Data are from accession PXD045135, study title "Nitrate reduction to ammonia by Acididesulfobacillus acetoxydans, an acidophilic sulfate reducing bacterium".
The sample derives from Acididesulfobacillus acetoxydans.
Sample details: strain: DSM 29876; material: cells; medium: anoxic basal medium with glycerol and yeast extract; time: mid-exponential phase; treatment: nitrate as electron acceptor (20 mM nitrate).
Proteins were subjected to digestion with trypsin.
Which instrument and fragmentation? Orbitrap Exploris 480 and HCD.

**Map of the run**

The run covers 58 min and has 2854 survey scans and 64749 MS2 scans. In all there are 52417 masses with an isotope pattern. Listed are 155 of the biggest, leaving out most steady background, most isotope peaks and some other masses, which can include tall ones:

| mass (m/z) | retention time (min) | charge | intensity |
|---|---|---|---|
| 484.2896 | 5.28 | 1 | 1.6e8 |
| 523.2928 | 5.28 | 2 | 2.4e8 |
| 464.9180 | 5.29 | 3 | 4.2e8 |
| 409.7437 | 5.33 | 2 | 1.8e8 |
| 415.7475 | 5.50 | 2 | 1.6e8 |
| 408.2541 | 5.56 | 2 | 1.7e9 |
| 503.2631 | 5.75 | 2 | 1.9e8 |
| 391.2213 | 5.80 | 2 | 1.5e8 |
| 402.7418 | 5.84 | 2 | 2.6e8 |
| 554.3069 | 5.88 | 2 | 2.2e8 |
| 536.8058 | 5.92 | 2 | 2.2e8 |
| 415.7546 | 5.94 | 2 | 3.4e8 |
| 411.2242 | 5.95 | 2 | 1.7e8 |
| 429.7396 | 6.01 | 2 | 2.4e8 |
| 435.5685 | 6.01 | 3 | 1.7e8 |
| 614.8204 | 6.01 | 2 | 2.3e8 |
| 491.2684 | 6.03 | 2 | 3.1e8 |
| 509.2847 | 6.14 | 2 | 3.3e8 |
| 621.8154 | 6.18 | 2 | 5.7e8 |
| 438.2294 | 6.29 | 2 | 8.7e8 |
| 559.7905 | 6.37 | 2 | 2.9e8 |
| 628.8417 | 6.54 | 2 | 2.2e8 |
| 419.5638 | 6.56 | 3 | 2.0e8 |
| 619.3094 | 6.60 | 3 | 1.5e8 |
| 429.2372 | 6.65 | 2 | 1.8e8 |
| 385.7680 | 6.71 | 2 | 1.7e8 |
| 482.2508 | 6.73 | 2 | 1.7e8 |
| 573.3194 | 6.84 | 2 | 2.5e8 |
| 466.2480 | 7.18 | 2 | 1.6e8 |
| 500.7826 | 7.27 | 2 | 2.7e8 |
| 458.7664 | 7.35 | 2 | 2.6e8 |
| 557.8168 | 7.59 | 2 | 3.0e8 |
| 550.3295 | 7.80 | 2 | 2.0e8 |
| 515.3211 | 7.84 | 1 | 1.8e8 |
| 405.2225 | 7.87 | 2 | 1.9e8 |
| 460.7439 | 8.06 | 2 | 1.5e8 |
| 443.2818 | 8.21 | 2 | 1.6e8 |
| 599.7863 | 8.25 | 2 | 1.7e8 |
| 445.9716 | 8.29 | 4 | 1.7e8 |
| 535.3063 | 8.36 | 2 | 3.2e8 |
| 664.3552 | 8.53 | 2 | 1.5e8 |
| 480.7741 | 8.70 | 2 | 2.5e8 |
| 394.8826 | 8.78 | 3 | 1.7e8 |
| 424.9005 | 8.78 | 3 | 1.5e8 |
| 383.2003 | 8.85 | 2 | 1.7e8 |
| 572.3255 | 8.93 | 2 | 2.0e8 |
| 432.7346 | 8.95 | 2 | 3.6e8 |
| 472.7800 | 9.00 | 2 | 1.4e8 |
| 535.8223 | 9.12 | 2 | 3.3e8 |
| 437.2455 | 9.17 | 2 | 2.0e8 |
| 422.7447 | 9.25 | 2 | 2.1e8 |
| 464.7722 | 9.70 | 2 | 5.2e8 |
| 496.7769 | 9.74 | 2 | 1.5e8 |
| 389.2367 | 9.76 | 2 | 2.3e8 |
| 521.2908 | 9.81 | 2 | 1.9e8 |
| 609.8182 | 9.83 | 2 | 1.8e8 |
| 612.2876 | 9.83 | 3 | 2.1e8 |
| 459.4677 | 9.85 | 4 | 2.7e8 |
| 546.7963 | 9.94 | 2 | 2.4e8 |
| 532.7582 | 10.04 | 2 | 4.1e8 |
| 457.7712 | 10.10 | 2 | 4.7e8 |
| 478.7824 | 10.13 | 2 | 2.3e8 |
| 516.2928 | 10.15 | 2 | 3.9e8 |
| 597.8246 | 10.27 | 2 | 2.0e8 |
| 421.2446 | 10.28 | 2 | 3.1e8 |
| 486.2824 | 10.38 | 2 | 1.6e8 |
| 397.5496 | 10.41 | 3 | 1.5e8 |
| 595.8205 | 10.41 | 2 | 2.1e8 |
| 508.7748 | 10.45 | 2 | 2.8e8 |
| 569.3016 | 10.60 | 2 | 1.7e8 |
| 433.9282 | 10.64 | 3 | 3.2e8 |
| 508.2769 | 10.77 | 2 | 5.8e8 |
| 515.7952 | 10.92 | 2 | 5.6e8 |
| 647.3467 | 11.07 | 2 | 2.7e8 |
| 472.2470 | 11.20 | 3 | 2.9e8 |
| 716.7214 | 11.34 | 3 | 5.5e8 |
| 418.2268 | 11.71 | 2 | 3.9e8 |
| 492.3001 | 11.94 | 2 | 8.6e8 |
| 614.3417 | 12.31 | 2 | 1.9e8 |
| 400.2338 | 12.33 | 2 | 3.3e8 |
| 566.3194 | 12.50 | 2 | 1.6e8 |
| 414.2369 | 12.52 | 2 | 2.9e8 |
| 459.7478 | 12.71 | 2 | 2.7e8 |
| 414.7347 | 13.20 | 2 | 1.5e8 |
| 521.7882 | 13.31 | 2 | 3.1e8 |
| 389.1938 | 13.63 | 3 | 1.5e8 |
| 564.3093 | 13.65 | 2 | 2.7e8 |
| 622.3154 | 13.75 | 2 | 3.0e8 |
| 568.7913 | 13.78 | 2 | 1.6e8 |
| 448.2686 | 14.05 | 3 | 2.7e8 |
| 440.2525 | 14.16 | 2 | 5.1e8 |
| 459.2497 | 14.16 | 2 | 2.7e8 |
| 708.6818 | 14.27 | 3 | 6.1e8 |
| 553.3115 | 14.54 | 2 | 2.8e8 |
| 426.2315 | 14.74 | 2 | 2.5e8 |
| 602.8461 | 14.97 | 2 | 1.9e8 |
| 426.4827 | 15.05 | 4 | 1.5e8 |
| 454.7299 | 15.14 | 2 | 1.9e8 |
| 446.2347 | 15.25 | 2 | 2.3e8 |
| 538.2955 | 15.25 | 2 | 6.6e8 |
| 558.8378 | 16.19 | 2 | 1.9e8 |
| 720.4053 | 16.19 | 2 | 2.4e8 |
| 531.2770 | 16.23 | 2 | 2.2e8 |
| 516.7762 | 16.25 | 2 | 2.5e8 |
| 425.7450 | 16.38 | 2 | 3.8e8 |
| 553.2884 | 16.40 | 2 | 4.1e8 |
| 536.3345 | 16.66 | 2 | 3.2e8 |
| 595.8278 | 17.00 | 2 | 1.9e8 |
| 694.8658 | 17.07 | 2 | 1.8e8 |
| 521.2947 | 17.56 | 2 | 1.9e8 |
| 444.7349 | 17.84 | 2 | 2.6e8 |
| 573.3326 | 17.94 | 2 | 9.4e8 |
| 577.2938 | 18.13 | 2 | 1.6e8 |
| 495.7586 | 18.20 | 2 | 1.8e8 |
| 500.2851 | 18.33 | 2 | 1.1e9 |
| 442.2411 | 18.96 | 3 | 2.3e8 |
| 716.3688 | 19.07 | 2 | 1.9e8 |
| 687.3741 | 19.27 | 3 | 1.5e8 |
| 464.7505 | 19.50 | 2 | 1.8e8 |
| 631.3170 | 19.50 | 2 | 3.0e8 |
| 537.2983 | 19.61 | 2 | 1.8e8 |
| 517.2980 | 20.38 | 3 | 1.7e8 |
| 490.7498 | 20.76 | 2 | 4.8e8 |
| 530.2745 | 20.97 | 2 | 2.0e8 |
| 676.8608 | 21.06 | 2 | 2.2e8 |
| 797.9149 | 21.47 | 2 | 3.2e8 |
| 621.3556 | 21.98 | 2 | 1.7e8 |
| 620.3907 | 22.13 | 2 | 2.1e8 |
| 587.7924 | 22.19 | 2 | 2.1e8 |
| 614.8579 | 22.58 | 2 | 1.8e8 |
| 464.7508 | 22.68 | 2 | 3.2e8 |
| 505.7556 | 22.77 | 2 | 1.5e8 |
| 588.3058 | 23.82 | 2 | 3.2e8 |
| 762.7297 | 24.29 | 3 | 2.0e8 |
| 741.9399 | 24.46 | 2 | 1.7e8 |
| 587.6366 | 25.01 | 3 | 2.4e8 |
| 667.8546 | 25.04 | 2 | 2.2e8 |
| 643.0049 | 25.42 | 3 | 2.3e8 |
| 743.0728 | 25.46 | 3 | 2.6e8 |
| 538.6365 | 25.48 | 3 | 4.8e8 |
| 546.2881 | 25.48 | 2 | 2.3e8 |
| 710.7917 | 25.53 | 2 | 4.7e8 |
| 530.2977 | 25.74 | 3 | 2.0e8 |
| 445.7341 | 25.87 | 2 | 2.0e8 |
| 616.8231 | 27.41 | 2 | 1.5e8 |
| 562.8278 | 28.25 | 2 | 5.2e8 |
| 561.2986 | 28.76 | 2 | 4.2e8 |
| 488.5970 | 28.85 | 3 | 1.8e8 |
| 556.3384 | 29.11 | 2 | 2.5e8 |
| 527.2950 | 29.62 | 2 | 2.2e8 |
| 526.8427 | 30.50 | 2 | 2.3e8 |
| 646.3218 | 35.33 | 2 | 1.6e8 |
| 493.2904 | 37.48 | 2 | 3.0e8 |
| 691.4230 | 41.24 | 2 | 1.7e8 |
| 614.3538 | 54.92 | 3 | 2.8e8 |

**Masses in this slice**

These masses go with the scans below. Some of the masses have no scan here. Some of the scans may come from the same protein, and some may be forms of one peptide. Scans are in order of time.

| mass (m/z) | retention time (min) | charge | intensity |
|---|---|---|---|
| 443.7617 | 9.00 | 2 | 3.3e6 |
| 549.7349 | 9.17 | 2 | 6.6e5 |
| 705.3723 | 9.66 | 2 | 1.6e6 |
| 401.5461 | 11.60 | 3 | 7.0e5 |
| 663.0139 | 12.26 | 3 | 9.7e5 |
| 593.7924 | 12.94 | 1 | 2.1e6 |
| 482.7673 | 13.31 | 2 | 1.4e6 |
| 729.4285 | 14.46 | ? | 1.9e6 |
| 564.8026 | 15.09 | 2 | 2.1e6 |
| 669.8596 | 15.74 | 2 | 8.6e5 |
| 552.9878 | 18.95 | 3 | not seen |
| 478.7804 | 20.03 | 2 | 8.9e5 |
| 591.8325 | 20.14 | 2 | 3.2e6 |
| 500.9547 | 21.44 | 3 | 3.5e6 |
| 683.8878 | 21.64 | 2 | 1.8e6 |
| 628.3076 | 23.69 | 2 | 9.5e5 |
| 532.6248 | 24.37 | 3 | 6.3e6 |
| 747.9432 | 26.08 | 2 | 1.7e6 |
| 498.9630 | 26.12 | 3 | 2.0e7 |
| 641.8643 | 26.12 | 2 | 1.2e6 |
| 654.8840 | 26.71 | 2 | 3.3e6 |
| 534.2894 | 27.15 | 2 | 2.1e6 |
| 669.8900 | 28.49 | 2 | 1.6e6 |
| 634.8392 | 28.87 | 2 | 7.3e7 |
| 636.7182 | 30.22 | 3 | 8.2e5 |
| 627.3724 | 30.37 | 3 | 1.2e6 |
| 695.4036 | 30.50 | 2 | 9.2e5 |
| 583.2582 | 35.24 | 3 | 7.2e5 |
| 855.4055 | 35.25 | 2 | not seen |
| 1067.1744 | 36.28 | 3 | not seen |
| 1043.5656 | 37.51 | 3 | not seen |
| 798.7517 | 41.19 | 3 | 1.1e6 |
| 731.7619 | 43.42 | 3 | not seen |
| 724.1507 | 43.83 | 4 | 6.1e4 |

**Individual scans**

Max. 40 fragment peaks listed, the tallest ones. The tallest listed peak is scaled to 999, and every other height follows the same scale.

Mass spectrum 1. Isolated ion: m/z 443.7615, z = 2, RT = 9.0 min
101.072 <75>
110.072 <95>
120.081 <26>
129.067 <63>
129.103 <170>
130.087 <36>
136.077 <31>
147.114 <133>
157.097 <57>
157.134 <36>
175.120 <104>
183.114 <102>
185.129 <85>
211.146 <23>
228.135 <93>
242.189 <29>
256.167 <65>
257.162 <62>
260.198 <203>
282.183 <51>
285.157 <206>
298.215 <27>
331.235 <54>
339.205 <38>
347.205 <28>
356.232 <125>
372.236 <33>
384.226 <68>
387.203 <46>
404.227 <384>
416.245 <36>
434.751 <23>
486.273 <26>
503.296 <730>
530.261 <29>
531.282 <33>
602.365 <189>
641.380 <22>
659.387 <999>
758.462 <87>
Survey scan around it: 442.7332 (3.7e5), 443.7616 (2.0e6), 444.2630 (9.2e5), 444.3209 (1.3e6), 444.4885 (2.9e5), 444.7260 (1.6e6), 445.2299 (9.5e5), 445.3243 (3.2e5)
Peak identities:
659.39	y7
503.30	y5
404.23	y4
285.16	b4
602.37	y6
129.10	internal VG-CO
356.23	a5
175.12	y1
228.14	b3
758.46	y8
101.07	a2
384.23	b5
256.17	internal VGV
129.07	b2
257.16	a4
157.10	internal VG
387.20	y4-NH3
347.21	y3
486.27	y5-NH3
641.38	y7-H2O
Peptide call: GAVGVVGTAR
Confidence: confident, 99%
From: DUF5132 domain-containing protein (DEACI_1039, A0A8S0XAW0)

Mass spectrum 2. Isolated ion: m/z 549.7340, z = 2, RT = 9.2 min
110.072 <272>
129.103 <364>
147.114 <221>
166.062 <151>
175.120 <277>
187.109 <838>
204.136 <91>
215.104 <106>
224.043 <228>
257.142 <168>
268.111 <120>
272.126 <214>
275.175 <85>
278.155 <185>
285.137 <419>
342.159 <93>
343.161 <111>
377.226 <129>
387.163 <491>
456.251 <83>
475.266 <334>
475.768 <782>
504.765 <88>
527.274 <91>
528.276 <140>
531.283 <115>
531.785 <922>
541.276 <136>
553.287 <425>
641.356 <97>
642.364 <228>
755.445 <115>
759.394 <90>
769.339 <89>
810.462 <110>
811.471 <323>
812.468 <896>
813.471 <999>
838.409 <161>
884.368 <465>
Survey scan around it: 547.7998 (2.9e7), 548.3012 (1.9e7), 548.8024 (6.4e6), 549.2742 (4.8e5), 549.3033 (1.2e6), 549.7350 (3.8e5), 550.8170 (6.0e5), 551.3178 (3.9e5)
Peak identities:
187.11	a2
884.37	y8
129.10	y1-H2O
147.11	y1
215.10	b2
204.14	y2
769.34	y7
275.18	y3
Peptide call: DVDDESYAGK
Confidence: confident, 99%
From: Cobalamin (Vitamin B12)-binding domain protein (DEACI_1424, A0A8S0WX69)

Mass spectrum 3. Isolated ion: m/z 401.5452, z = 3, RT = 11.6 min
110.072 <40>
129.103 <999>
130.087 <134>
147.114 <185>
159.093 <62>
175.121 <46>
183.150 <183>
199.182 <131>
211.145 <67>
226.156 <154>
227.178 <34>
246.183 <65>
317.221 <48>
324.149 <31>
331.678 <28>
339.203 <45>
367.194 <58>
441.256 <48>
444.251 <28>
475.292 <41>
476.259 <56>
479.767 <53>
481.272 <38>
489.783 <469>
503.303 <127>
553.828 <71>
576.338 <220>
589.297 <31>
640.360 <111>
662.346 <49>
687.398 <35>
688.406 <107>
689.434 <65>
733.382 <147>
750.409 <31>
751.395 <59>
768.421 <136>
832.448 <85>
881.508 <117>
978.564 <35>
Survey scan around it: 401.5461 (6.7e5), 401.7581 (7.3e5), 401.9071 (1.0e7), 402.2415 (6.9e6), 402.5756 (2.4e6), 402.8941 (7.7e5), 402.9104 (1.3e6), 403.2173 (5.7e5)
Peak identities:
159.09	imm. W
175.12	y1
589.30	y5
Peptide call: IWADKEDVAR
Confidence: possible, 60%
From: histidine kinase (DEACI_0612, A0A8S0Y2F1), if the peptide is right

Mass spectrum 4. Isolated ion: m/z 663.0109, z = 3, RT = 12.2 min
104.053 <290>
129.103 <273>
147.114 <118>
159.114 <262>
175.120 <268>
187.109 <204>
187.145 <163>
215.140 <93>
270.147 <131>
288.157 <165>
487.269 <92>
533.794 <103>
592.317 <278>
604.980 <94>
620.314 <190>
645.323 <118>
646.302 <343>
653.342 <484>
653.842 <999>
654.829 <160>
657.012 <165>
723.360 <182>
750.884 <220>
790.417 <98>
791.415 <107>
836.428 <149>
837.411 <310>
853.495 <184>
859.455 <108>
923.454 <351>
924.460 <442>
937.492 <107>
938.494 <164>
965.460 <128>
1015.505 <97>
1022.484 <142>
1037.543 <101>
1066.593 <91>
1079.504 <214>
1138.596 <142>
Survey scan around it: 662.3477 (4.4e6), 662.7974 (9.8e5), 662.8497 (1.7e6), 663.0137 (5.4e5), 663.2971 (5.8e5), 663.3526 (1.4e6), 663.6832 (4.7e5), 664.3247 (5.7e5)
Peak identities:
653.34	b5-NH3
129.10	y1-H2O
750.88	b13++
657.01	p-H2O+++
147.11	y1
790.42	b14-H2O++
487.27	y4
Peptide call: RLDERDYGQPAAKPGWK
Confidence: possible, 60%
From: Glutamate racemase (murI, A0A8S0XA50), if the peptide is right

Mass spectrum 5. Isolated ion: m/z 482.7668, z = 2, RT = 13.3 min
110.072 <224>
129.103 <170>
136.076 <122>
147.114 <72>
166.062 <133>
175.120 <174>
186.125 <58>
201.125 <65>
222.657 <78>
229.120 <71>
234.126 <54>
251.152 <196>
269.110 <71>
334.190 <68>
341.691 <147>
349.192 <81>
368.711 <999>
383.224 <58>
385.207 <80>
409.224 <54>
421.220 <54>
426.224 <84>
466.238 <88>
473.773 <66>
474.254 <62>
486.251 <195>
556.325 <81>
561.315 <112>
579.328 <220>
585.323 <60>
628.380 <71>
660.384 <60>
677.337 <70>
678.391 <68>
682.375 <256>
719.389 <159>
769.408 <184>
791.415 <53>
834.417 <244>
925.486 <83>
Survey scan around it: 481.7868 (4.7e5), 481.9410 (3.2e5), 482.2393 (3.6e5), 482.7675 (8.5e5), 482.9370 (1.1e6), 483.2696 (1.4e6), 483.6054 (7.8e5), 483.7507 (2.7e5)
Peak identities:
368.71	y5++
834.42	y6-NH3
175.12	y1
719.39	y5-NH3
136.08	imm. Y
426.22	y6++
556.33	y4-NH3
229.12	b2
201.13	a2
474.25	p-NH3++
Peptide call: LDYERLR
Confidence: probable, 95%
From: D-tagatose-1,6-bisphosphate aldolase subunit GatY (DEACI_0378, A0A8S0WVP0)
Apparently also in the isolation window: IHTGIGVSPVHMAK (3+), giving y1 147.11, b2 251.15, y3 349.19, b4 409.22, y4 486.25, b6 579.33, y5 585.32, y6 682.38, y7 769.41

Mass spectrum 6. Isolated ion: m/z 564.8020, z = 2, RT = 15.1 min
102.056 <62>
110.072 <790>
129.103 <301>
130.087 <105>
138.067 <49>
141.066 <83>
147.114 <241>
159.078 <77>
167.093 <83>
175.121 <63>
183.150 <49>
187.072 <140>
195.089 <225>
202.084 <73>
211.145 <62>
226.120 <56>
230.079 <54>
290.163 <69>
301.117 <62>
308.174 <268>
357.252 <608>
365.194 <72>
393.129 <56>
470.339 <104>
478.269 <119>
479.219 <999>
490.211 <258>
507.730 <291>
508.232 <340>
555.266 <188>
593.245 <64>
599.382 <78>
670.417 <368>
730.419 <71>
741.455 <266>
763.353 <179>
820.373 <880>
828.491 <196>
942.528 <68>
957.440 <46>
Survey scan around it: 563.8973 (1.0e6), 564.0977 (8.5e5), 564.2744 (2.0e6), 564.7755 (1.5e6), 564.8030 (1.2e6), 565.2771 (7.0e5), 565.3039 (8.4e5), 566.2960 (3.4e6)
Peak identities:
357.25	y3
670.42	y6
129.10	y1-H2O
741.46	y7
147.11	y1
828.49	y8
187.07	b2
130.09	y1-NH3
470.34	y4
599.38	y5
159.08	a2
942.53	y9
102.06	imm. E
301.12	b3
Peptide call: ADNSAAEIPLK
Confidence: confident, 99%
From: GTP cyclohydrolase 1 type 2 homolog (DEACI_4038, A0A8S0Y4T4)

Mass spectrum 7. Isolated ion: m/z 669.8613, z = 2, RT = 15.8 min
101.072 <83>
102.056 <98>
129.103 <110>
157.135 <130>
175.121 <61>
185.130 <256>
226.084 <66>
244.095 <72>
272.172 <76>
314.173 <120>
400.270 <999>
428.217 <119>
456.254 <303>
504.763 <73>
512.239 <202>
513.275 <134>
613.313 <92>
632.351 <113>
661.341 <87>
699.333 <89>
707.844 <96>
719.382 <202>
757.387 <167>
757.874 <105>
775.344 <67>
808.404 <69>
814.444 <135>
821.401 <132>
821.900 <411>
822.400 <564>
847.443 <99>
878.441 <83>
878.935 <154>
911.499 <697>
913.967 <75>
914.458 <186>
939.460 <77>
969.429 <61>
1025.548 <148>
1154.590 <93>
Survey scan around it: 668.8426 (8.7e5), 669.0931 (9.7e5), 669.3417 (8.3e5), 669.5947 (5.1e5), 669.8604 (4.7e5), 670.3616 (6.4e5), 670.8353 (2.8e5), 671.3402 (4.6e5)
Peak identities:
400.27	y3
911.50	y8
456.25	y8++
185.13	b2
512.24	internal PGEID
1025.55	y9
814.44	y7
513.28	y9++
157.14	a2
314.17	b3
428.22	b4
129.10	y1-H2O
102.06	imm. E
1154.59	y10
613.31	y11++
661.34	p-NH3++
939.46	b9
504.76	y9-NH3++
244.10	internal EN
226.08	internal EN-H2O
Peptide call: LAENPGEIDPRK
Confidence: confident, 99%
From: D-tagatose-1,6-bisphosphate aldolase subunit GatY (DEACI_0378, A0A8S0WVP0)

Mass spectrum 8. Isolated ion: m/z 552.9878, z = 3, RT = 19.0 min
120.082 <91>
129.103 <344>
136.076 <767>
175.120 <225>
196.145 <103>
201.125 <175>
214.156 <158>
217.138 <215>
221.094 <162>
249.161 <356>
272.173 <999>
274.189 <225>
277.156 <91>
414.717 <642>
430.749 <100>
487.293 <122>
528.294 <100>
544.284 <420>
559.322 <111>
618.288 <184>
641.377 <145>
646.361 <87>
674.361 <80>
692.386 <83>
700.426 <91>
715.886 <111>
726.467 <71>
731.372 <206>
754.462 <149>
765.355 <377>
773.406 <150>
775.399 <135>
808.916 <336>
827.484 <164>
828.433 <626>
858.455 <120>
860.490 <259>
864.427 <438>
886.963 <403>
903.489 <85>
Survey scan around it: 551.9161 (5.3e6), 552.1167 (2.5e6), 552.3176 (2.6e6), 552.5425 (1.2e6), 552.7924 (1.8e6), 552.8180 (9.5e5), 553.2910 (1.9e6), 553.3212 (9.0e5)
Peak identities:
274.19	y2
175.12	y1
754.46	b7
641.38	b6
775.40	y7
559.32	y5
528.29	b5
120.08	b2-NH3++
646.36	y6
903.49	y8
692.39	b13++
726.47	a7
Peptide call: RVGNTLLKESIGDVR
Confidence: probable, 90%
From: Glutamate racemase (murI, A0A8S0XA50)
Apparently also in the isolation window: QIVFNEEAR (2+), giving y5 618.29, b6 731.37, y6 765.36, y7 864.43

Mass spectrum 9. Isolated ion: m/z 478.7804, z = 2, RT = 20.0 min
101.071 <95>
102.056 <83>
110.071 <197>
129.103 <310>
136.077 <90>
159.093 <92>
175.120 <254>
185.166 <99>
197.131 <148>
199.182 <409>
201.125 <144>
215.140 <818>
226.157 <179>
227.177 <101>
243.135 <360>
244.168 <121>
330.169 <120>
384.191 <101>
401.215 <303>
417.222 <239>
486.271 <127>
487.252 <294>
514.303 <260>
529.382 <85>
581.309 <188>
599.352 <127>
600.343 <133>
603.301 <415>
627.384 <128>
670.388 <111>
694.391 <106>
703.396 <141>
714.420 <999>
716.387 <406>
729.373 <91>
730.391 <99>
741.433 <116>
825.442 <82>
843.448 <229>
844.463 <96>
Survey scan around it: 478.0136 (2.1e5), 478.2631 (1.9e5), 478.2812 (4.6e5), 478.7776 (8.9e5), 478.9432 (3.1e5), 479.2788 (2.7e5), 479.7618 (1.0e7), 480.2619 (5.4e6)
Peak identities:
714.42	y6
215.14	a2
199.18	internal IL-CO
243.14	b2
401.22	y3
514.30	y4
175.12	y1
843.45	y7
201.13	internal SI
627.38	y5
330.17	b3
227.18	internal IL
384.19	y3-NH3
102.06	imm. E
825.44	y7-H2O
Peptide call: LESILPER
Confidence: probable, 90%
From: GTP cyclohydrolase 1 type 2 homolog (DEACI_4038, A0A8S0Y4T4)
Apparently also in the isolation window: RSLELAAIYDRK (3+), giving b4 486.27, y4 581.31, b5 599.35, b6 670.39, y5 694.39, b7 741.43

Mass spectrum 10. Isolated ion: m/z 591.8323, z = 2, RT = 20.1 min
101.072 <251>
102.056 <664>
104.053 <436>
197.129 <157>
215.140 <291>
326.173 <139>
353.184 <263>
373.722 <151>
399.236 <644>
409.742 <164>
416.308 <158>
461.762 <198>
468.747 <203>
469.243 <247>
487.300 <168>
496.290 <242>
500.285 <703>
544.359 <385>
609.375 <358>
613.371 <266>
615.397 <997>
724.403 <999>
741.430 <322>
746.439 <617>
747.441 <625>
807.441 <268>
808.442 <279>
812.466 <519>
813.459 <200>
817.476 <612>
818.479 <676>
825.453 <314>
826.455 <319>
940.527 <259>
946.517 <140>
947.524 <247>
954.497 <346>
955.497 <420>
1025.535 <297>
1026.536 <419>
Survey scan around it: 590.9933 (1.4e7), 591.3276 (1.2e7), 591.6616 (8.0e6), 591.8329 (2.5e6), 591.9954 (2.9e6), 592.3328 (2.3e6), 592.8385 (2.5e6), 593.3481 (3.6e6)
Peak identities:
724.40	y6-NH3
500.29	y4
102.06	a1
812.47	y7
741.43	y6
215.14	a2
613.37	y5
353.18	b3-H2O
940.53	y8
101.07	imm. Q
461.76	y8-H2O++
326.17	internal PEV
Peptide call: EIQAQIPEVR
Confidence: confident, 99%
From: Glutamate racemase (murI, A0A8S0XA50)
Apparently also in the isolation window: RIEPLDTEAMAQIRK (3+), giving b3 399.24, b4 496.29, y4 544.36, b5 609.38, y5 615.40, y6 746.44, y7 817.48, b7 825.45, y8 946.52, b8 954.50, b9 1025.54

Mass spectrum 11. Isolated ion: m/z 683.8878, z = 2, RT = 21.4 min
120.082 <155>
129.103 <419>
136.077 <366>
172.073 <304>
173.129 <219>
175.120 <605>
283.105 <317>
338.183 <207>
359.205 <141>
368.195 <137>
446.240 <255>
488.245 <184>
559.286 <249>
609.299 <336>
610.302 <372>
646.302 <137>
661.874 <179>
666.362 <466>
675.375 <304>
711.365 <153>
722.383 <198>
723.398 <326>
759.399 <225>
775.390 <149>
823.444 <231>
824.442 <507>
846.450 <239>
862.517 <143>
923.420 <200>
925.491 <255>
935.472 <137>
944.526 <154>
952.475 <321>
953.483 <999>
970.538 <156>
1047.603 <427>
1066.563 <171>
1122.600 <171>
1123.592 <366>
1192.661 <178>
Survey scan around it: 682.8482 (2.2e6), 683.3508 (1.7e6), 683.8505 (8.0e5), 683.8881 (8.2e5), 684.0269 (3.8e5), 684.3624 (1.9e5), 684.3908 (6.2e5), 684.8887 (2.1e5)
Peak identities:
175.12	y1
1047.60	y9
136.08	imm. Y
675.38	p-NH3++
1192.66	b10
120.08	imm. F
944.53	b8
862.52	y7
359.21	b6++
Peptide call: YRGQLVQVFTR
Confidence: confident, 99%
From: Ribosome maturation factor RimP (rimP, A0A8S0WHA6)
Apparently also in the isolation window: GNAGIETLYSPSR (2+), giving b2 172.07, y4 446.24, y5 609.30, y6 722.38, y8 952.48

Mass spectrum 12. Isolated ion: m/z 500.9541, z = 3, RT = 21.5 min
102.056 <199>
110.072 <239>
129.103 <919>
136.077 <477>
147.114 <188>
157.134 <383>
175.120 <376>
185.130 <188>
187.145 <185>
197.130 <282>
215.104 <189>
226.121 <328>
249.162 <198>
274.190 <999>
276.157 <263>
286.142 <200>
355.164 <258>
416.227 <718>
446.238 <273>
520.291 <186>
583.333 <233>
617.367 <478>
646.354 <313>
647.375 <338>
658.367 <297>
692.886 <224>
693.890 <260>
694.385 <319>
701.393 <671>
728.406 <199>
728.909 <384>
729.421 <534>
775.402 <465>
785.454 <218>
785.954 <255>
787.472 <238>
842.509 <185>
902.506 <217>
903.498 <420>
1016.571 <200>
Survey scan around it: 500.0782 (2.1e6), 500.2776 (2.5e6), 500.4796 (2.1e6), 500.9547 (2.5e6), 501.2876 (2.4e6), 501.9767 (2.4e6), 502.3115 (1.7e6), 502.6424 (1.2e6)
Relative to scan 8, this peptide measures about 156.10 Da lighter. The peaks in common include scan 8's y1, y2, y6, y7 and y8.
Peak identities:
274.19	y2
129.10	a2
701.39	y13++
775.40	y7
903.50	y8
175.12	y1
646.35	y6
446.24	y4
355.16	b4-NH3
692.89	y13-NH3++
1016.57	y9
102.06	imm. E
Peptide call: VGNTLLKESIGDVR
Confidence: confident, 99%
From: Glutamate racemase (murI, A0A8S0XA50)
Apparently also in the isolation window: VDAVTEVLR (2+), giving b2 215.10, b3 286.14, y5 617.37, y7 787.47, y8 902.51

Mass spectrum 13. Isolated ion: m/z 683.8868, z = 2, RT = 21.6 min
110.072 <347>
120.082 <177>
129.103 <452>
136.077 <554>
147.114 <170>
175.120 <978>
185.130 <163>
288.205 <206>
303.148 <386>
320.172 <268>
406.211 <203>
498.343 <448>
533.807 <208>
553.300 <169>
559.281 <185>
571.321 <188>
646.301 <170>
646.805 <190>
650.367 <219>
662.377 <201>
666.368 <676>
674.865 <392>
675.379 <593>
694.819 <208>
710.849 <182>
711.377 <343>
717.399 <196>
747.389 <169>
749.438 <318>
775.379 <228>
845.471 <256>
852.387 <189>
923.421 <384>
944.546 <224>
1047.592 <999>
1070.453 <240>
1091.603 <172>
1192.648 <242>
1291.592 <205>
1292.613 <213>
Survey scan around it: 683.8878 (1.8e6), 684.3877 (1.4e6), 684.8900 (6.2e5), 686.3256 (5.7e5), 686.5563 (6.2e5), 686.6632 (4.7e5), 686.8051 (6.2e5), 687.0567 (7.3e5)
Same precursor as scan 11 and at about the same time. Recurring here: scan 11's b8, b10, y1 and y9.
Peak identities:
1047.59	y9
175.12	y1
675.38	p-NH3++
136.08	imm. Y
674.87	p-H2O++
303.15	b2-NH3
749.44	y6
320.17	b2
845.47	b7
1192.65	b10
944.55	b8
650.37	y5
406.21	y3-NH3
717.40	b6
120.08	imm. F
1091.60	b9
Peptide call: YRGQLVQVFTR
Confidence: confident, 99%
From: Ribosome maturation factor RimP (rimP, A0A8S0WHA6)

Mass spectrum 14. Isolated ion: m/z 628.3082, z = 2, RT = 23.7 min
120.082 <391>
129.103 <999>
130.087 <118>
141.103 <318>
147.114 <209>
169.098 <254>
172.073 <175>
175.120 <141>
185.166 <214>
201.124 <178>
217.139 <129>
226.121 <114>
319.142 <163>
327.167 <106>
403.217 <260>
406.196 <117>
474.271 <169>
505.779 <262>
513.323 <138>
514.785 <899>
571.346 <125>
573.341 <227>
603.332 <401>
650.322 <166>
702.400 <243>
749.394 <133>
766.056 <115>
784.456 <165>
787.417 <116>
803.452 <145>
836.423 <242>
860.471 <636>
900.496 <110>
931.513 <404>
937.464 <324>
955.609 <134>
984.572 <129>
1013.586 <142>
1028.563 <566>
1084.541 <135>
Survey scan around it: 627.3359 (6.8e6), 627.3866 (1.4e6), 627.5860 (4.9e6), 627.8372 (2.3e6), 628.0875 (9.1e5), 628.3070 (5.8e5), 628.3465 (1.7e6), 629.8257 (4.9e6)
Peak identities:
129.10	y1-H2O
120.08	imm. F
937.46	y9
836.42	y8
147.11	y1
172.07	b2
650.32	y6
319.14	b3
1084.54	y10
749.39	y7
130.09	y1-NH3
406.20	y4
Peptide call: NGFTSVMIDGSK
Confidence: confident, 99%
From: D-tagatose-1,6-bisphosphate aldolase subunit GatY (DEACI_0378, A0A8S0WVP0)
Apparently also in the isolation window: GGIPAGTVSIPMR (2+), giving y1 175.12, y3 403.22, y5 603.33, y6 702.40, y7 803.45, y8 860.47, y9 931.51, y10 1028.56

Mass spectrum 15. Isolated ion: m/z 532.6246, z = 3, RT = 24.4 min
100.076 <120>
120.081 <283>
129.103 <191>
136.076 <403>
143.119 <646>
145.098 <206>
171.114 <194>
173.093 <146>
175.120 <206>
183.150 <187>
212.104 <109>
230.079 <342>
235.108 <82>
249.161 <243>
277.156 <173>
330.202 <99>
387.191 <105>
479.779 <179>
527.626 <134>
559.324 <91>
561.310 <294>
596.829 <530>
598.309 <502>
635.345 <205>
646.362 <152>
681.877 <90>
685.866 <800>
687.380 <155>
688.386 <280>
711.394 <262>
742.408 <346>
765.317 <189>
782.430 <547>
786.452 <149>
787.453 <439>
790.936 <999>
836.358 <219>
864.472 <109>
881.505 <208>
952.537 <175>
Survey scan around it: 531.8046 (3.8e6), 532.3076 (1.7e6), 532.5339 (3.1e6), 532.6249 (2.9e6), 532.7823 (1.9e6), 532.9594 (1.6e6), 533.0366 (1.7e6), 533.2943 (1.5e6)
Peak identities:
782.43	y8
598.31	y6
711.39	y7
881.51	y9
145.10	a2
175.12	y1
952.54	y10
173.09	b2
212.10	b3-H2O
864.47	y9-NH3
387.19	internal DSLA
Peptide call: ATGVDSLAVAIGTAHGR
Confidence: probable, 90%
From: D-tagatose-1,6-bisphosphate aldolase subunit GatY (DEACI_0378, A0A8S0WVP0)

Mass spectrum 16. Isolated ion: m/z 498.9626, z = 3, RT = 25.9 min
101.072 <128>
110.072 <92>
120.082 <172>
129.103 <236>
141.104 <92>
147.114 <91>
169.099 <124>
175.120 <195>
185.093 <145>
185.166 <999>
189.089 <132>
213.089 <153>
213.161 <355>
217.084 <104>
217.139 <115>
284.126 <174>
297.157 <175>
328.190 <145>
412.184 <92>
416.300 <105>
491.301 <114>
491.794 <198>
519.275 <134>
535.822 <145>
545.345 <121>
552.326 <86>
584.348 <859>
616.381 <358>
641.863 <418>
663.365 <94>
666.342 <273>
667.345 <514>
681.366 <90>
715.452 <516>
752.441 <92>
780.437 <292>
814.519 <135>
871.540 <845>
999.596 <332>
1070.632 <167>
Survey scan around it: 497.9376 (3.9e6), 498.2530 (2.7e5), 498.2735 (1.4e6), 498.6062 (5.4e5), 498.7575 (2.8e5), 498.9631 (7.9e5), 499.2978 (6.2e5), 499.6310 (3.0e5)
Peak identities:
185.17	a2
584.35	y11++
871.54	y8
715.45	y6
641.86	y12++
616.38	y5
213.16	b2
999.60	y9
780.44	b8
491.79	y9-NH3++
175.12	y1
297.16	internal PAQ
284.13	internal DPA
1070.63	y10
213.09	internal DP
185.09	internal DP-CO
535.82	y10++
328.19	b3
814.52	y7
101.07	imm. Q
169.10	internal PA
545.35	y4
491.30	y9-H2O++
416.30	y3
141.10	internal PA-CO
412.18	internal DPAQ
681.37	b7
Peptide call: LVDPAQGVVAELKR
Confidence: confident, 99%
From: Glutamate racemase (murI, A0A8S0XA50)

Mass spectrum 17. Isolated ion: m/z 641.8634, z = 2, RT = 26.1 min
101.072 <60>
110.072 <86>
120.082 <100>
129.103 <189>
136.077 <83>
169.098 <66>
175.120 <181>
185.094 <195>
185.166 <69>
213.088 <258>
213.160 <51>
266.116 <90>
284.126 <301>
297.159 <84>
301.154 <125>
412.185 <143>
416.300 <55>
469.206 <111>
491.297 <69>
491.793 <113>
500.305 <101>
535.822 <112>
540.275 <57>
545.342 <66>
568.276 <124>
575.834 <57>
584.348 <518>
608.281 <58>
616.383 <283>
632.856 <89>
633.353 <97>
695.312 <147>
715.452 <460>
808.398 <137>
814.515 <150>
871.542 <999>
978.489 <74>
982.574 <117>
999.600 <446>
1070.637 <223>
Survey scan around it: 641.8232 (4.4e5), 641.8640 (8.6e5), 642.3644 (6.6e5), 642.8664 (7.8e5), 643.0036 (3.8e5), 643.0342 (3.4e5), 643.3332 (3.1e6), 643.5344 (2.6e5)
Against scan 16, the neutral mass is about 212.15 Da lighter. The two peak together, so the shorter may have broken off the longer in the ion source. The peaks in common include scan 16's y5, y6, y7, y8, y9, y10, y10++ and y11++. Moved by the same mass: that scan's b7 to 469.21 (b5 here), b8 to 568.28 (b6 here).
Peak identities:
871.54	y8
584.35	y11++
715.45	y6
999.60	y9
284.13	b3
616.38	y5
213.09	b2
1070.64	y10
185.09	a2
175.12	y1
814.52	y7
412.19	b4
568.28	b6
982.57	y9-NH3
491.79	y9-NH3++
535.82	y10++
469.21	b5
500.31	y9++
633.35	p-NH3++
266.12	b3-H2O
632.86	p-H2O++
297.16	internal PAQ
491.30	y9-H2O++
169.10	internal PA
545.34	y4
101.07	imm. Q
575.83	y11-NH3++
416.30	y3
Peptide call: DPAQGVVAELKR
Confidence: confident, 99%
From: Glutamate racemase (murI, A0A8S0XA50)

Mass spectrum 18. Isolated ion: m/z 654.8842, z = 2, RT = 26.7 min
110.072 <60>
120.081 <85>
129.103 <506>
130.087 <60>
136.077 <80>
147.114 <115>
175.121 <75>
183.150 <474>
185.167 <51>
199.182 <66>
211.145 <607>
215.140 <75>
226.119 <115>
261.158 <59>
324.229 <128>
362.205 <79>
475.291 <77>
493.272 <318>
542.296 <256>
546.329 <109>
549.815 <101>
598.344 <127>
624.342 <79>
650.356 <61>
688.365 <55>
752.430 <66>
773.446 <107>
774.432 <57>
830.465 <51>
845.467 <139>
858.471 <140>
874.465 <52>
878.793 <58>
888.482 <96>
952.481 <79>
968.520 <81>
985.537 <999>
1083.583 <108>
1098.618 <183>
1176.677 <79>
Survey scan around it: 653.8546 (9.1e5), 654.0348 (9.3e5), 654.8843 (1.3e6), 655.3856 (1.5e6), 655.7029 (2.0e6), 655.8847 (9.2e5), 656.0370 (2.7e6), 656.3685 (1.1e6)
Peak identities:
985.54	y9
211.15	b2
129.10	y1-H2O
183.15	a2
493.27	y9++
1098.62	y10
324.23	b3
598.34	y11++
147.11	y1
546.33	y5
549.82	y10++
888.48	y8
968.52	y9-NH3
362.21	y3
624.34	internal PDNIAL
475.29	y4
215.14	internal LT
650.36	b6
130.09	y1-NH3
261.16	y2
Peptide call: LPLPDNIALTNK
Confidence: confident, 99%
From: D-tagatose-1,6-bisphosphate aldolase subunit GatY (DEACI_0378, A0A8S0WVP0)

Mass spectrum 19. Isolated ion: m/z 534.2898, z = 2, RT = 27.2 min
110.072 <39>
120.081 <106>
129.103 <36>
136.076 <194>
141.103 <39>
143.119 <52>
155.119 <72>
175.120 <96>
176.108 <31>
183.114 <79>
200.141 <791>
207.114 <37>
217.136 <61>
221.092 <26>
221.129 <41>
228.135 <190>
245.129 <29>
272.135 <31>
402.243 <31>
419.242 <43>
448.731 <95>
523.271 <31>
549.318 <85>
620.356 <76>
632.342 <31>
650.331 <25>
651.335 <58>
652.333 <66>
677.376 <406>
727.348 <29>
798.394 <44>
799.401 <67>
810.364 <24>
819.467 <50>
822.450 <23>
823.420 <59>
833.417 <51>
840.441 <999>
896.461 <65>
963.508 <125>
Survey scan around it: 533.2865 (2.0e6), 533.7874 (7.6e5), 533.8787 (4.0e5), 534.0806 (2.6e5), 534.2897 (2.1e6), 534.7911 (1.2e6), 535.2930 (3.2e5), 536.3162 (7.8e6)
Peak identities:
840.44	y7
200.14	a2
677.38	y6
136.08	imm. Y
228.14	b2
120.08	imm. F
175.12	y1
549.32	y4
620.36	y5
823.42	y7-NH3
272.14	y2-NH3
221.09	internal YG
Peptide call: NIYGAFLNR
Confidence: confident, 99%
From: Bacterial periplasmic spermidine/putrescine-binding protein (DEACI_2782, A0A8S0Y4X4)

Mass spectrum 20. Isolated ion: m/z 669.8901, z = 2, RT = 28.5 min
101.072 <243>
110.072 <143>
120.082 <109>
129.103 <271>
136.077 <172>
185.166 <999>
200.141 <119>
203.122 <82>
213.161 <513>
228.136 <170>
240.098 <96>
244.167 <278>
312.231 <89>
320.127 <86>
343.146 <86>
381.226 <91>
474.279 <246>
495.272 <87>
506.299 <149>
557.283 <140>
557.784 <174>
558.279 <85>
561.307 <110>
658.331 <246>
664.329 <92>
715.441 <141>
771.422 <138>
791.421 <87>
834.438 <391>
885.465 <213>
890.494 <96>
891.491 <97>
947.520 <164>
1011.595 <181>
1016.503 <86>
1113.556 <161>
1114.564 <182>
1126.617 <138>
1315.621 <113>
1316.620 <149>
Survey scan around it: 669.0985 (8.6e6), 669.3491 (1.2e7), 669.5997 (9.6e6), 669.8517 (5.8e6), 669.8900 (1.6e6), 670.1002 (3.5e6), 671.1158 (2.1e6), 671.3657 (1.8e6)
Compared with scan 16, this peptide measures about 156.10 Da lighter. Recurring here: scan 16's b2. Shifted by that mass, divided by the ion's charge: scan 16's y8 to 715.44 (y7 here), y11++ to 506.30 (y10++ here).
Peak identities:
185.17	a2
213.16	b2
129.10	y1-H2O
101.07	imm. Q
1011.60	y10
506.30	y10++
715.44	y7
1126.62	y11
664.33	b7-NH3
Peptide call: LVDPAQGVVAELK
Confidence: probable, 90%
From: Glutamate racemase (murI, A0A8S0XA50)
Apparently also in the isolation window: IVVMKDGFIQQVDSPMNLYNHPK (4+), giving y2 244.17, b3 312.23, y3 381.23, y4 495.27, y6 771.42, y7 885.47, y8 1016.50, y9 1113.56, y11 1315.62

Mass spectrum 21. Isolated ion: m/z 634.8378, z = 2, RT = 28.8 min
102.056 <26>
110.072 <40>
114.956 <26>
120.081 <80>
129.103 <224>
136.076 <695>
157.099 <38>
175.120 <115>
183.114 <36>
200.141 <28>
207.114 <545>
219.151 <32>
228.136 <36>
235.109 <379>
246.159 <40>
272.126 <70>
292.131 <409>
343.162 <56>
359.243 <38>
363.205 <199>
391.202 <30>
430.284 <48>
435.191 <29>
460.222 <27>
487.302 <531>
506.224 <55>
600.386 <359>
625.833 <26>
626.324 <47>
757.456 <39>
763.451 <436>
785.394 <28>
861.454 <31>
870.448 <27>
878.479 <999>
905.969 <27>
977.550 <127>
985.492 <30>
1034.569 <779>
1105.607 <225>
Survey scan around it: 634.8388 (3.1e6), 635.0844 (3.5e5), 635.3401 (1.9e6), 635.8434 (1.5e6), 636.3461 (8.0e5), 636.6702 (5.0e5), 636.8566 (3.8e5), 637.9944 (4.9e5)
Peak identities:
878.48	y8
1034.57	y10
136.08	imm. Y
207.11	a2
487.30	y5
763.45	y7
292.13	b3
235.11	b2
600.39	y6
1105.61	y11
129.10	internal GV-CO
363.21	a4
977.55	y9
175.12	y1
272.13	internal GVD
343.16	internal AGVD
506.22	b5
430.28	y4
626.32	p-NH3++
246.16	y2
359.24	y3
157.10	internal GV
228.14	internal AGV
861.45	y8-NH3
391.20	b4
435.19	internal GVDY
625.83	p-H2O++
Peptide call: YAGVDYIGALAR
Confidence: confident, 99%
From: D-tagatose-1,6-bisphosphate aldolase subunit GatY (DEACI_0378, A0A8S0WVP0)

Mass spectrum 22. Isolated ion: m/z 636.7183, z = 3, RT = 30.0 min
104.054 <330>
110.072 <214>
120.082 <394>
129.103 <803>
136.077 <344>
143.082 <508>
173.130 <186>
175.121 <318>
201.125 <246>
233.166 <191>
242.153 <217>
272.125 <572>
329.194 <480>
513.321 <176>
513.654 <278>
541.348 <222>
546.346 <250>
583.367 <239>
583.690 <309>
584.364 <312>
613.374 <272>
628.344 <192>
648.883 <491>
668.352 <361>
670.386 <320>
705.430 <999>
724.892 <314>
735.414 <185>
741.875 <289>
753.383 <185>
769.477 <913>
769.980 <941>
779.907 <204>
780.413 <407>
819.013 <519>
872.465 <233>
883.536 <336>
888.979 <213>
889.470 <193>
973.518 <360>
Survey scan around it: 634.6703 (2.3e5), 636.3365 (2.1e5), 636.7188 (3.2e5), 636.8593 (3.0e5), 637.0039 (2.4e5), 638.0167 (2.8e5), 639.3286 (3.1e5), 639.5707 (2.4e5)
Peak identities:
705.43	y12++
769.98	y13++ isotope
769.48	y13++
272.13	b3
819.01	y14++
143.08	b2
648.88	y11++
883.54	y15++
175.12	y1
584.36	y10++
546.35	y14+++
Peptide call: AAEVKLESILPERLLAR
Confidence: probable, 90%
From: GTP cyclohydrolase 1 type 2 homolog (DEACI_4038, A0A8S0Y4T4)

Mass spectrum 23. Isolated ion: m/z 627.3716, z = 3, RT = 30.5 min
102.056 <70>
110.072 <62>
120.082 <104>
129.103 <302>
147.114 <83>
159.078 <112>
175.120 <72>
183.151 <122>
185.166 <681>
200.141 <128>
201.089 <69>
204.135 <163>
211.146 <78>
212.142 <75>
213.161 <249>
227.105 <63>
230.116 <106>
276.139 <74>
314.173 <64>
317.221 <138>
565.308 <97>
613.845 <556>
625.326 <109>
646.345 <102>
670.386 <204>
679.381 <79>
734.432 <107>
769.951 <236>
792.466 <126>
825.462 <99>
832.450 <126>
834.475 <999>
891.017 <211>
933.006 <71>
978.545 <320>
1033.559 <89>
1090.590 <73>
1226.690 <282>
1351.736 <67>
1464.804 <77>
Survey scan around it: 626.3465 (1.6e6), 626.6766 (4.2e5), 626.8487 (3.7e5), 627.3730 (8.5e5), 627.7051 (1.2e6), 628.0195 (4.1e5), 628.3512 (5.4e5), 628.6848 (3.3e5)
Peak identities:
834.48	y16++
185.17	a2
129.10	y1-H2O
213.16	b2
769.95	y15++
891.02	y17++
204.14	y2
317.22	y3
832.45	y8
183.15	internal PL-CO
734.43	y14++
646.35	y6
825.46	y16-H2O++
147.11	y1
211.15	internal PL
102.06	imm. E
201.09	internal EA
314.17	internal IEA
Peptide call: VIEAVRPLGLSVEAELGK
Confidence: confident, 99%
From: D-tagatose-1,6-bisphosphate aldolase subunit GatY (DEACI_0378, A0A8S0WVP0)

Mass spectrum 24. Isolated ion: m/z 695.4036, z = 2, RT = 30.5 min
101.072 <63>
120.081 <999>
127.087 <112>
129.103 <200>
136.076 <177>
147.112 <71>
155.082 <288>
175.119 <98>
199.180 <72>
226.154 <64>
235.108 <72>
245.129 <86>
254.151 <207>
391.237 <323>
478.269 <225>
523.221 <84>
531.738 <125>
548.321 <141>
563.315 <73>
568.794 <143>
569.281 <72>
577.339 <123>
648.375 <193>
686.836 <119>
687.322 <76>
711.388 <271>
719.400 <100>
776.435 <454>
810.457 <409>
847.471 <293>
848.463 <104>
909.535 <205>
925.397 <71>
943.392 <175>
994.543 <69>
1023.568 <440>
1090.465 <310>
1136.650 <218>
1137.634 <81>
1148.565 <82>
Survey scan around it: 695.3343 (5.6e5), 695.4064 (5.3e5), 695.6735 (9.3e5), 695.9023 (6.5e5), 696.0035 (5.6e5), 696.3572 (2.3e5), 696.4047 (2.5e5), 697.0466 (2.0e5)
Peak identities:
1023.57	y8
810.46	y6
155.08	b2
711.39	y5
1136.65	y9
254.15	b3
909.54	y7
136.08	imm. Y
548.32	y4
127.09	a2
175.12	y1
563.32	b6-NH3
226.15	a3
Peptide call: GPVLNVVYPIYR
Confidence: confident, 99%
From: histidine kinase (DEACI_0612, A0A8S0Y2F1)
Apparently also in the isolation window: GPSYHQASDFFAGAAVSPFK (3+), giving y1 147.11, y3 391.24, y4 478.27, y5 577.34, y6 648.38, y8 776.44, y9 847.47, b9 943.39, y10 994.54, b10 1090.47

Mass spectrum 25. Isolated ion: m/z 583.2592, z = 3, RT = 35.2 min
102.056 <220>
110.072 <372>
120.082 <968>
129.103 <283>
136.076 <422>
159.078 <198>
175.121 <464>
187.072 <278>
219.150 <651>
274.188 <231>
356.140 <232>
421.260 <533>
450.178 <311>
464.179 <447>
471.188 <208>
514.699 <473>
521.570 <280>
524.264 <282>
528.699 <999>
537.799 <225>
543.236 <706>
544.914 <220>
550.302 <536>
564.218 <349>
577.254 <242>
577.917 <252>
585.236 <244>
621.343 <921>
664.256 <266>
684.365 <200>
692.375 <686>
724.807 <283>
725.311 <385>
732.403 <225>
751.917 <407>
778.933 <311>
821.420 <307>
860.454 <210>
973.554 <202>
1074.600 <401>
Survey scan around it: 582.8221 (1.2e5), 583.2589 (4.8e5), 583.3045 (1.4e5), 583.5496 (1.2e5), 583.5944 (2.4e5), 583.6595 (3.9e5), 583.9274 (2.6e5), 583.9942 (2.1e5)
Peak identities:
120.08	imm. F
621.34	y5
692.38	y6
550.30	y4
421.26	y3
175.12	y1
725.31	y12++ isotope
821.42	y7
724.81	y12++
524.26	y9++
187.07	b2
577.25	p-H2O+++
274.19	y2
102.06	imm. E
544.91	y14+++
159.08	a2
Peptide call: DALFTDPEEAAEFVR with a calcium ion in place of two protons (+37.947 Da) (unlocalised)
Confidence: probable, 90%
From: D-tagatose-1,6-bisphosphate aldolase subunit GatY (DEACI_0378, A0A8S0WVP0)

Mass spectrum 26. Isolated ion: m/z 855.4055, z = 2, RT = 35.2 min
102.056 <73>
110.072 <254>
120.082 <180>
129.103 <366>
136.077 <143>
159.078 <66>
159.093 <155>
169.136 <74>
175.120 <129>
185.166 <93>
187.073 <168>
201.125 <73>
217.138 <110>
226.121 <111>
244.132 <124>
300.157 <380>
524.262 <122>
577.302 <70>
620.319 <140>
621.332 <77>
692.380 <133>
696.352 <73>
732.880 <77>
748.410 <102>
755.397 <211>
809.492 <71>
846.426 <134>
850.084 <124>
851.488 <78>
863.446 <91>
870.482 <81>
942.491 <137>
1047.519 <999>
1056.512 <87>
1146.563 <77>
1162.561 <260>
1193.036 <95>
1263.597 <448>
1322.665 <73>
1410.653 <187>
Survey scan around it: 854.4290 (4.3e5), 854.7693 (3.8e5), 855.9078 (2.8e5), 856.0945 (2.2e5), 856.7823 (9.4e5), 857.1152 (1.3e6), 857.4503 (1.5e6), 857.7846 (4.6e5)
Against scan 25, this peptide measures about 37.96 Da lighter. Shared peaks include scan 25's b2, y1, y5, y6 and y9++.
Peak identities:
1047.52	y9
1263.60	y11
300.16	b3
1162.56	y10
1410.65	y12
120.08	imm. F
187.07	b2
692.38	y6
175.12	y1
524.26	y9++
621.33	y5
102.06	imm. E
159.08	a2
Peptide call: DALFTDPEEAAEFVR
Confidence: confident, 99%
From: D-tagatose-1,6-bisphosphate aldolase subunit GatY (DEACI_0378, A0A8S0WVP0)

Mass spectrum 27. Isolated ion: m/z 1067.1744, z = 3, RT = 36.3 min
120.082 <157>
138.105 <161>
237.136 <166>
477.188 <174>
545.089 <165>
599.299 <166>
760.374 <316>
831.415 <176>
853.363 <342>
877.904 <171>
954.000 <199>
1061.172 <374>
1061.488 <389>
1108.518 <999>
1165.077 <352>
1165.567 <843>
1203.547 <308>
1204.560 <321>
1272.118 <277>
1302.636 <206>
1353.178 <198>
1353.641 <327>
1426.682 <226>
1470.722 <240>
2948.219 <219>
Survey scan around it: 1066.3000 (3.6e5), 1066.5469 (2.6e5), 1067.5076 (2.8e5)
Peak identities:
1108.52	y19++
1061.17	p-NH3+++
1165.08	y20++
853.36	b7-NH3
1204.56	y10 isotope
760.37	y6
1203.55	y10
1426.68	y24++
1302.64	y11
1353.18	y23++
831.42	y7
477.19	b4-NH3
877.90	y15++
120.08	imm. F
Peptide call: QMSFYNVIPNIHHDEAVGWEAPDEIMR isolated at M+1
Confidence: possible, 60%
Other candidates: QMSFYN(deam)VIPNIHHDEAVGWEAPDEIMR, unlikely, 30%
The extra dalton could be deamidation or an isotope peak.
From: Bifunctional phosphoglucose/phosphomannose isomerase (DEACI_1558, A0A8S0Y2J6)

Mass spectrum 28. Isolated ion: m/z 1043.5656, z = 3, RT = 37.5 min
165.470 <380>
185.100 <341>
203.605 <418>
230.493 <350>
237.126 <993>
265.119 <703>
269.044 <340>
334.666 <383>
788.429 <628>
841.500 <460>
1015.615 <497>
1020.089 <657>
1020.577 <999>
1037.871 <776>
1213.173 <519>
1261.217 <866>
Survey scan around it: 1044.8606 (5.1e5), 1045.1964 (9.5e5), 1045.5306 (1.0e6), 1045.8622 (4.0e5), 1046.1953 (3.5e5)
Peak identities:
237.13	a2
1261.22	y24++
265.12	b2
1020.09	y19++
788.43	y8
Peptide call: TYLDNPASNIPLDKIKNSELIGDLGSALR isolated at M+1
Confidence: possible, 45%
Other candidates: TYLDNPASNIPLDKIKN(deam)SELIGDLGSALR, unlikely, 5%
The extra dalton could be deamidation or an isotope peak.
From: Bacterial periplasmic spermidine/putrescine-binding protein (DEACI_2782, A0A8S0Y4X4), if the peptide is right

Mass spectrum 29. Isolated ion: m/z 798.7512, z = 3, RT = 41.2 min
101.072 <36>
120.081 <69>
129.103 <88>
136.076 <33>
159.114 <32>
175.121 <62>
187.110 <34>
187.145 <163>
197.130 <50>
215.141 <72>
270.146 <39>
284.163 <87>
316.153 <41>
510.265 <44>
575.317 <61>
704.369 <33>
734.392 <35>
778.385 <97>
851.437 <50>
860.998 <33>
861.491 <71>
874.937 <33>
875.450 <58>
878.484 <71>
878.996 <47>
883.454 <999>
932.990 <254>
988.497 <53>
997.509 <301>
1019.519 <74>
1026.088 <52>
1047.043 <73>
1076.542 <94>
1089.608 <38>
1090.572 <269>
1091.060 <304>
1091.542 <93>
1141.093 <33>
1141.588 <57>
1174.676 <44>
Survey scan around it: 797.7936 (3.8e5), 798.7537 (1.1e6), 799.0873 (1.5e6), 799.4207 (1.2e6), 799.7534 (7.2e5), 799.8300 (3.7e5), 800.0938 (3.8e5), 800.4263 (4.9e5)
Peak identities: -
Peptide call: unidentified

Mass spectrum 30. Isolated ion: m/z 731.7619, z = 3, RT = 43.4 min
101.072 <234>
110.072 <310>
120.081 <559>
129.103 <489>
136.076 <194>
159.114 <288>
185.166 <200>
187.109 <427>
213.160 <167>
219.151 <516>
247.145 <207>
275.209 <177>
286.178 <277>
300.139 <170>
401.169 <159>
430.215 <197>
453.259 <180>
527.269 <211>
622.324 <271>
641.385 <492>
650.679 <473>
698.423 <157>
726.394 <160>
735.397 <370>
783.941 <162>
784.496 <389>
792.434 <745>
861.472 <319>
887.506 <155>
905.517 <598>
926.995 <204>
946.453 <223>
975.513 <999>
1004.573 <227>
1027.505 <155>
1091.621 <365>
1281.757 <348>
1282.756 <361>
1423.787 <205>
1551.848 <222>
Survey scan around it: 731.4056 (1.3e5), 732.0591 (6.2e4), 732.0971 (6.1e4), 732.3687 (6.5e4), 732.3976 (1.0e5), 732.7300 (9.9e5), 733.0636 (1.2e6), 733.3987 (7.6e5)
Peak identities:
641.39	y11++
187.11	b2
1282.76	y11 isotope
1281.76	y11
159.11	a2
286.18	b3
783.94	y14++
887.51	y7
Peptide call: SVVLDLGDIPALLVNEKEIR
Confidence: probable, 90%
From: histidine kinase (DEACI_0612, A0A8S0Y2F1)
Apparently also in the isolation window: VFPMAVQFNASVIGLTMDKK (3+), giving b2 247.15, y2 275.21, y5 622.32, y7 792.43, y8 905.52, y10 1091.62

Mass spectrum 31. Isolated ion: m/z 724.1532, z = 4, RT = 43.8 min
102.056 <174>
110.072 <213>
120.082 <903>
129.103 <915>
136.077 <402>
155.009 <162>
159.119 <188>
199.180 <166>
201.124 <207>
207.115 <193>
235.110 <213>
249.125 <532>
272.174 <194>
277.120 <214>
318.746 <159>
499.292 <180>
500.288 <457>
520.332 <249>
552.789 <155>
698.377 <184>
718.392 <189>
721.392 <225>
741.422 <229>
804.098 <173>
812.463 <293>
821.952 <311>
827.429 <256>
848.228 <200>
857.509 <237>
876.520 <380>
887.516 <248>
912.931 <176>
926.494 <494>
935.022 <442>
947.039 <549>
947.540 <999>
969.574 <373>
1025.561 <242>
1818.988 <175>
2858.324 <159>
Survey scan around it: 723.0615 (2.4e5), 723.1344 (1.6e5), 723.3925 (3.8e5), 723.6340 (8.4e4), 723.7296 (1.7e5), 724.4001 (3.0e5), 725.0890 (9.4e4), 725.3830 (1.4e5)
Relative to scan 10, the neutral mass is about 1710.93 Da heavier. Shared peaks include that scan's y4, y6 and y7.
Peak identities:
120.08	imm. F
926.49	y17-NH3++
500.29	y4
935.02	y17++
812.46	y7
520.33	b5
1025.56	b10
741.42	y6
721.39	y12++
110.07	imm. H
718.39	b21+++
499.29	internal KEIQ
102.06	imm. E
Peptide call: HIIGVFDSGVGGLTVMKEIQAQIPEVR
Confidence: possible, 60%
From: Glutamate racemase (murI, A0A8S0XA50), if the peptide is right

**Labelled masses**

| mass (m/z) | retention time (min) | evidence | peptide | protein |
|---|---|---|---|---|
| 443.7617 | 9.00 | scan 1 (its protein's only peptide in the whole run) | GAVGVVGTAR | DUF5132 domain-containing protein (A0A8S0XAW0) (rests on one peptide) |
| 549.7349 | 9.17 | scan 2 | DVDDESYAGK | Cobalamin (Vitamin B12)-binding domain protein (A0A8S0WX69) |
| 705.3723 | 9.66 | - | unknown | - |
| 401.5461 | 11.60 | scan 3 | IWADKEDVAR (uncertain) | histidine kinase (A0A8S0Y2F1), if the peptide is right |
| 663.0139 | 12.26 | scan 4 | RLDERDYGQPAAKPGWK (uncertain) | murI, if the peptide is right |
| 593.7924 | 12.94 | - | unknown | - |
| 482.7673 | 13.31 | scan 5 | LDYERLR | D-tagatose-1,6-bisphosphate aldolase subunit GatY (A0A8S0WVP0) |
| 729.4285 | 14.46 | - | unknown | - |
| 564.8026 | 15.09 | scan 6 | ADNSAAEIPLK | GTP cyclohydrolase 1 type 2 homolog (A0A8S0Y4T4) |
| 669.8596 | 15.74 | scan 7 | LAENPGEIDPRK | D-tagatose-1,6-bisphosphate aldolase subunit GatY (A0A8S0WVP0) |
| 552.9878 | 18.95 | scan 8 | RVGNTLLKESIGDVR | murI |
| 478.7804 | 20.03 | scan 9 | LESILPER | GTP cyclohydrolase 1 type 2 homolog (A0A8S0Y4T4) |
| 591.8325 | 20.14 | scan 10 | EIQAQIPEVR | murI |
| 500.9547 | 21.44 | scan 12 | VGNTLLKESIGDVR | murI |
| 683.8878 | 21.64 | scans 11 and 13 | YRGQLVQVFTR | rimP |
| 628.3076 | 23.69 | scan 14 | NGFTSVMIDGSK | D-tagatose-1,6-bisphosphate aldolase subunit GatY (A0A8S0WVP0) |
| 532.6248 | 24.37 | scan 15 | ATGVDSLAVAIGTAHGR | D-tagatose-1,6-bisphosphate aldolase subunit GatY (A0A8S0WVP0) |
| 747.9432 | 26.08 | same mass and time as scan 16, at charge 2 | LVDPAQGVVAELKR | murI |
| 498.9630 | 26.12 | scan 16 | LVDPAQGVVAELKR | murI |
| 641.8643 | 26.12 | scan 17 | DPAQGVVAELKR | murI |
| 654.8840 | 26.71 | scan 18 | LPLPDNIALTNK | D-tagatose-1,6-bisphosphate aldolase subunit GatY (A0A8S0WVP0) |
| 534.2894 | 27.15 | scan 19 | NIYGAFLNR | Bacterial periplasmic spermidine/putrescine-binding protein (A0A8S0Y4X4) |
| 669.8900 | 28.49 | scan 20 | LVDPAQGVVAELK | murI |
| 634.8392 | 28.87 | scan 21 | YAGVDYIGALAR | D-tagatose-1,6-bisphosphate aldolase subunit GatY (A0A8S0WVP0) |
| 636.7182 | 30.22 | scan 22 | AAEVKLESILPERLLAR | GTP cyclohydrolase 1 type 2 homolog (A0A8S0Y4T4) |
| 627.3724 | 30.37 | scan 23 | VIEAVRPLGLSVEAELGK | D-tagatose-1,6-bisphosphate aldolase subunit GatY (A0A8S0WVP0) |
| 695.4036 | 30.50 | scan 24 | GPVLNVVYPIYR | histidine kinase (A0A8S0Y2F1) |
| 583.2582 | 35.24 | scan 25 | DALFTDPEEAAEFVR and a calcium ion in place of two protons (+37.947 Da), position not fixed by the fragments | D-tagatose-1,6-bisphosphate aldolase subunit GatY (A0A8S0WVP0) |
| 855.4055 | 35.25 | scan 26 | DALFTDPEEAAEFVR | D-tagatose-1,6-bisphosphate aldolase subunit GatY (A0A8S0WVP0) |
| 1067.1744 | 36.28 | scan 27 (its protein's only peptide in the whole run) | QMSFYNVIPNIHHDEAVGWEAPDEIMR isolated at M+1 (uncertain) | Bifunctional phosphoglucose/phosphomannose isomerase (A0A8S0Y2J6) (rests on one peptide) |
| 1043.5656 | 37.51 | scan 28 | TYLDNPASNIPLDKIKNSELIGDLGSALR isolated at M+1 (only a guess) | Bacterial periplasmic spermidine/putrescine-binding protein (A0A8S0Y4X4), if the peptide is right |
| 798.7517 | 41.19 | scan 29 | unknown | - |
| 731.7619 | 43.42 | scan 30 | SVVLDLGDIPALLVNEKEIR | histidine kinase (A0A8S0Y2F1) |
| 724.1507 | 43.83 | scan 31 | HIIGVFDSGVGGLTVMKEIQAQIPEVR (uncertain) | murI, if the peptide is right |

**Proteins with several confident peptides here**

- Scans 5, 7, 14, 15, 18, 21, 23, 25 and 26: 8 peptides of D-tagatose-1,6-bisphosphate aldolase subunit GatY (DEACI_0378, A0A8S0WVP0). These scans cover residues 56-67, 96-137, 151-182, 189-195 and 247-258 of its 291 residues.
- Scans 6, 9 and 22: 3 peptides of GTP cyclohydrolase 1 type 2 homolog (DEACI_4038, A0A8S0Y4T4). These scans cover residues 79-89 and 204-220 of its 388 residues.
- Scans 8, 10, 12, 16, 17 and 20: 6 peptides of Glutamate racemase (murI, A0A8S0XA50). These scans cover residues 24-33, 227-240 and 274-288 of its 294 residues. Scans 4 and 31 may belong here too.
- Scans 24 and 30: 2 peptides of histidine kinase (DEACI_0612, A0A8S0Y2F1). These scans cover residues 166-177 and 513-532 of its 630 residues. Scan 3 may belong here too.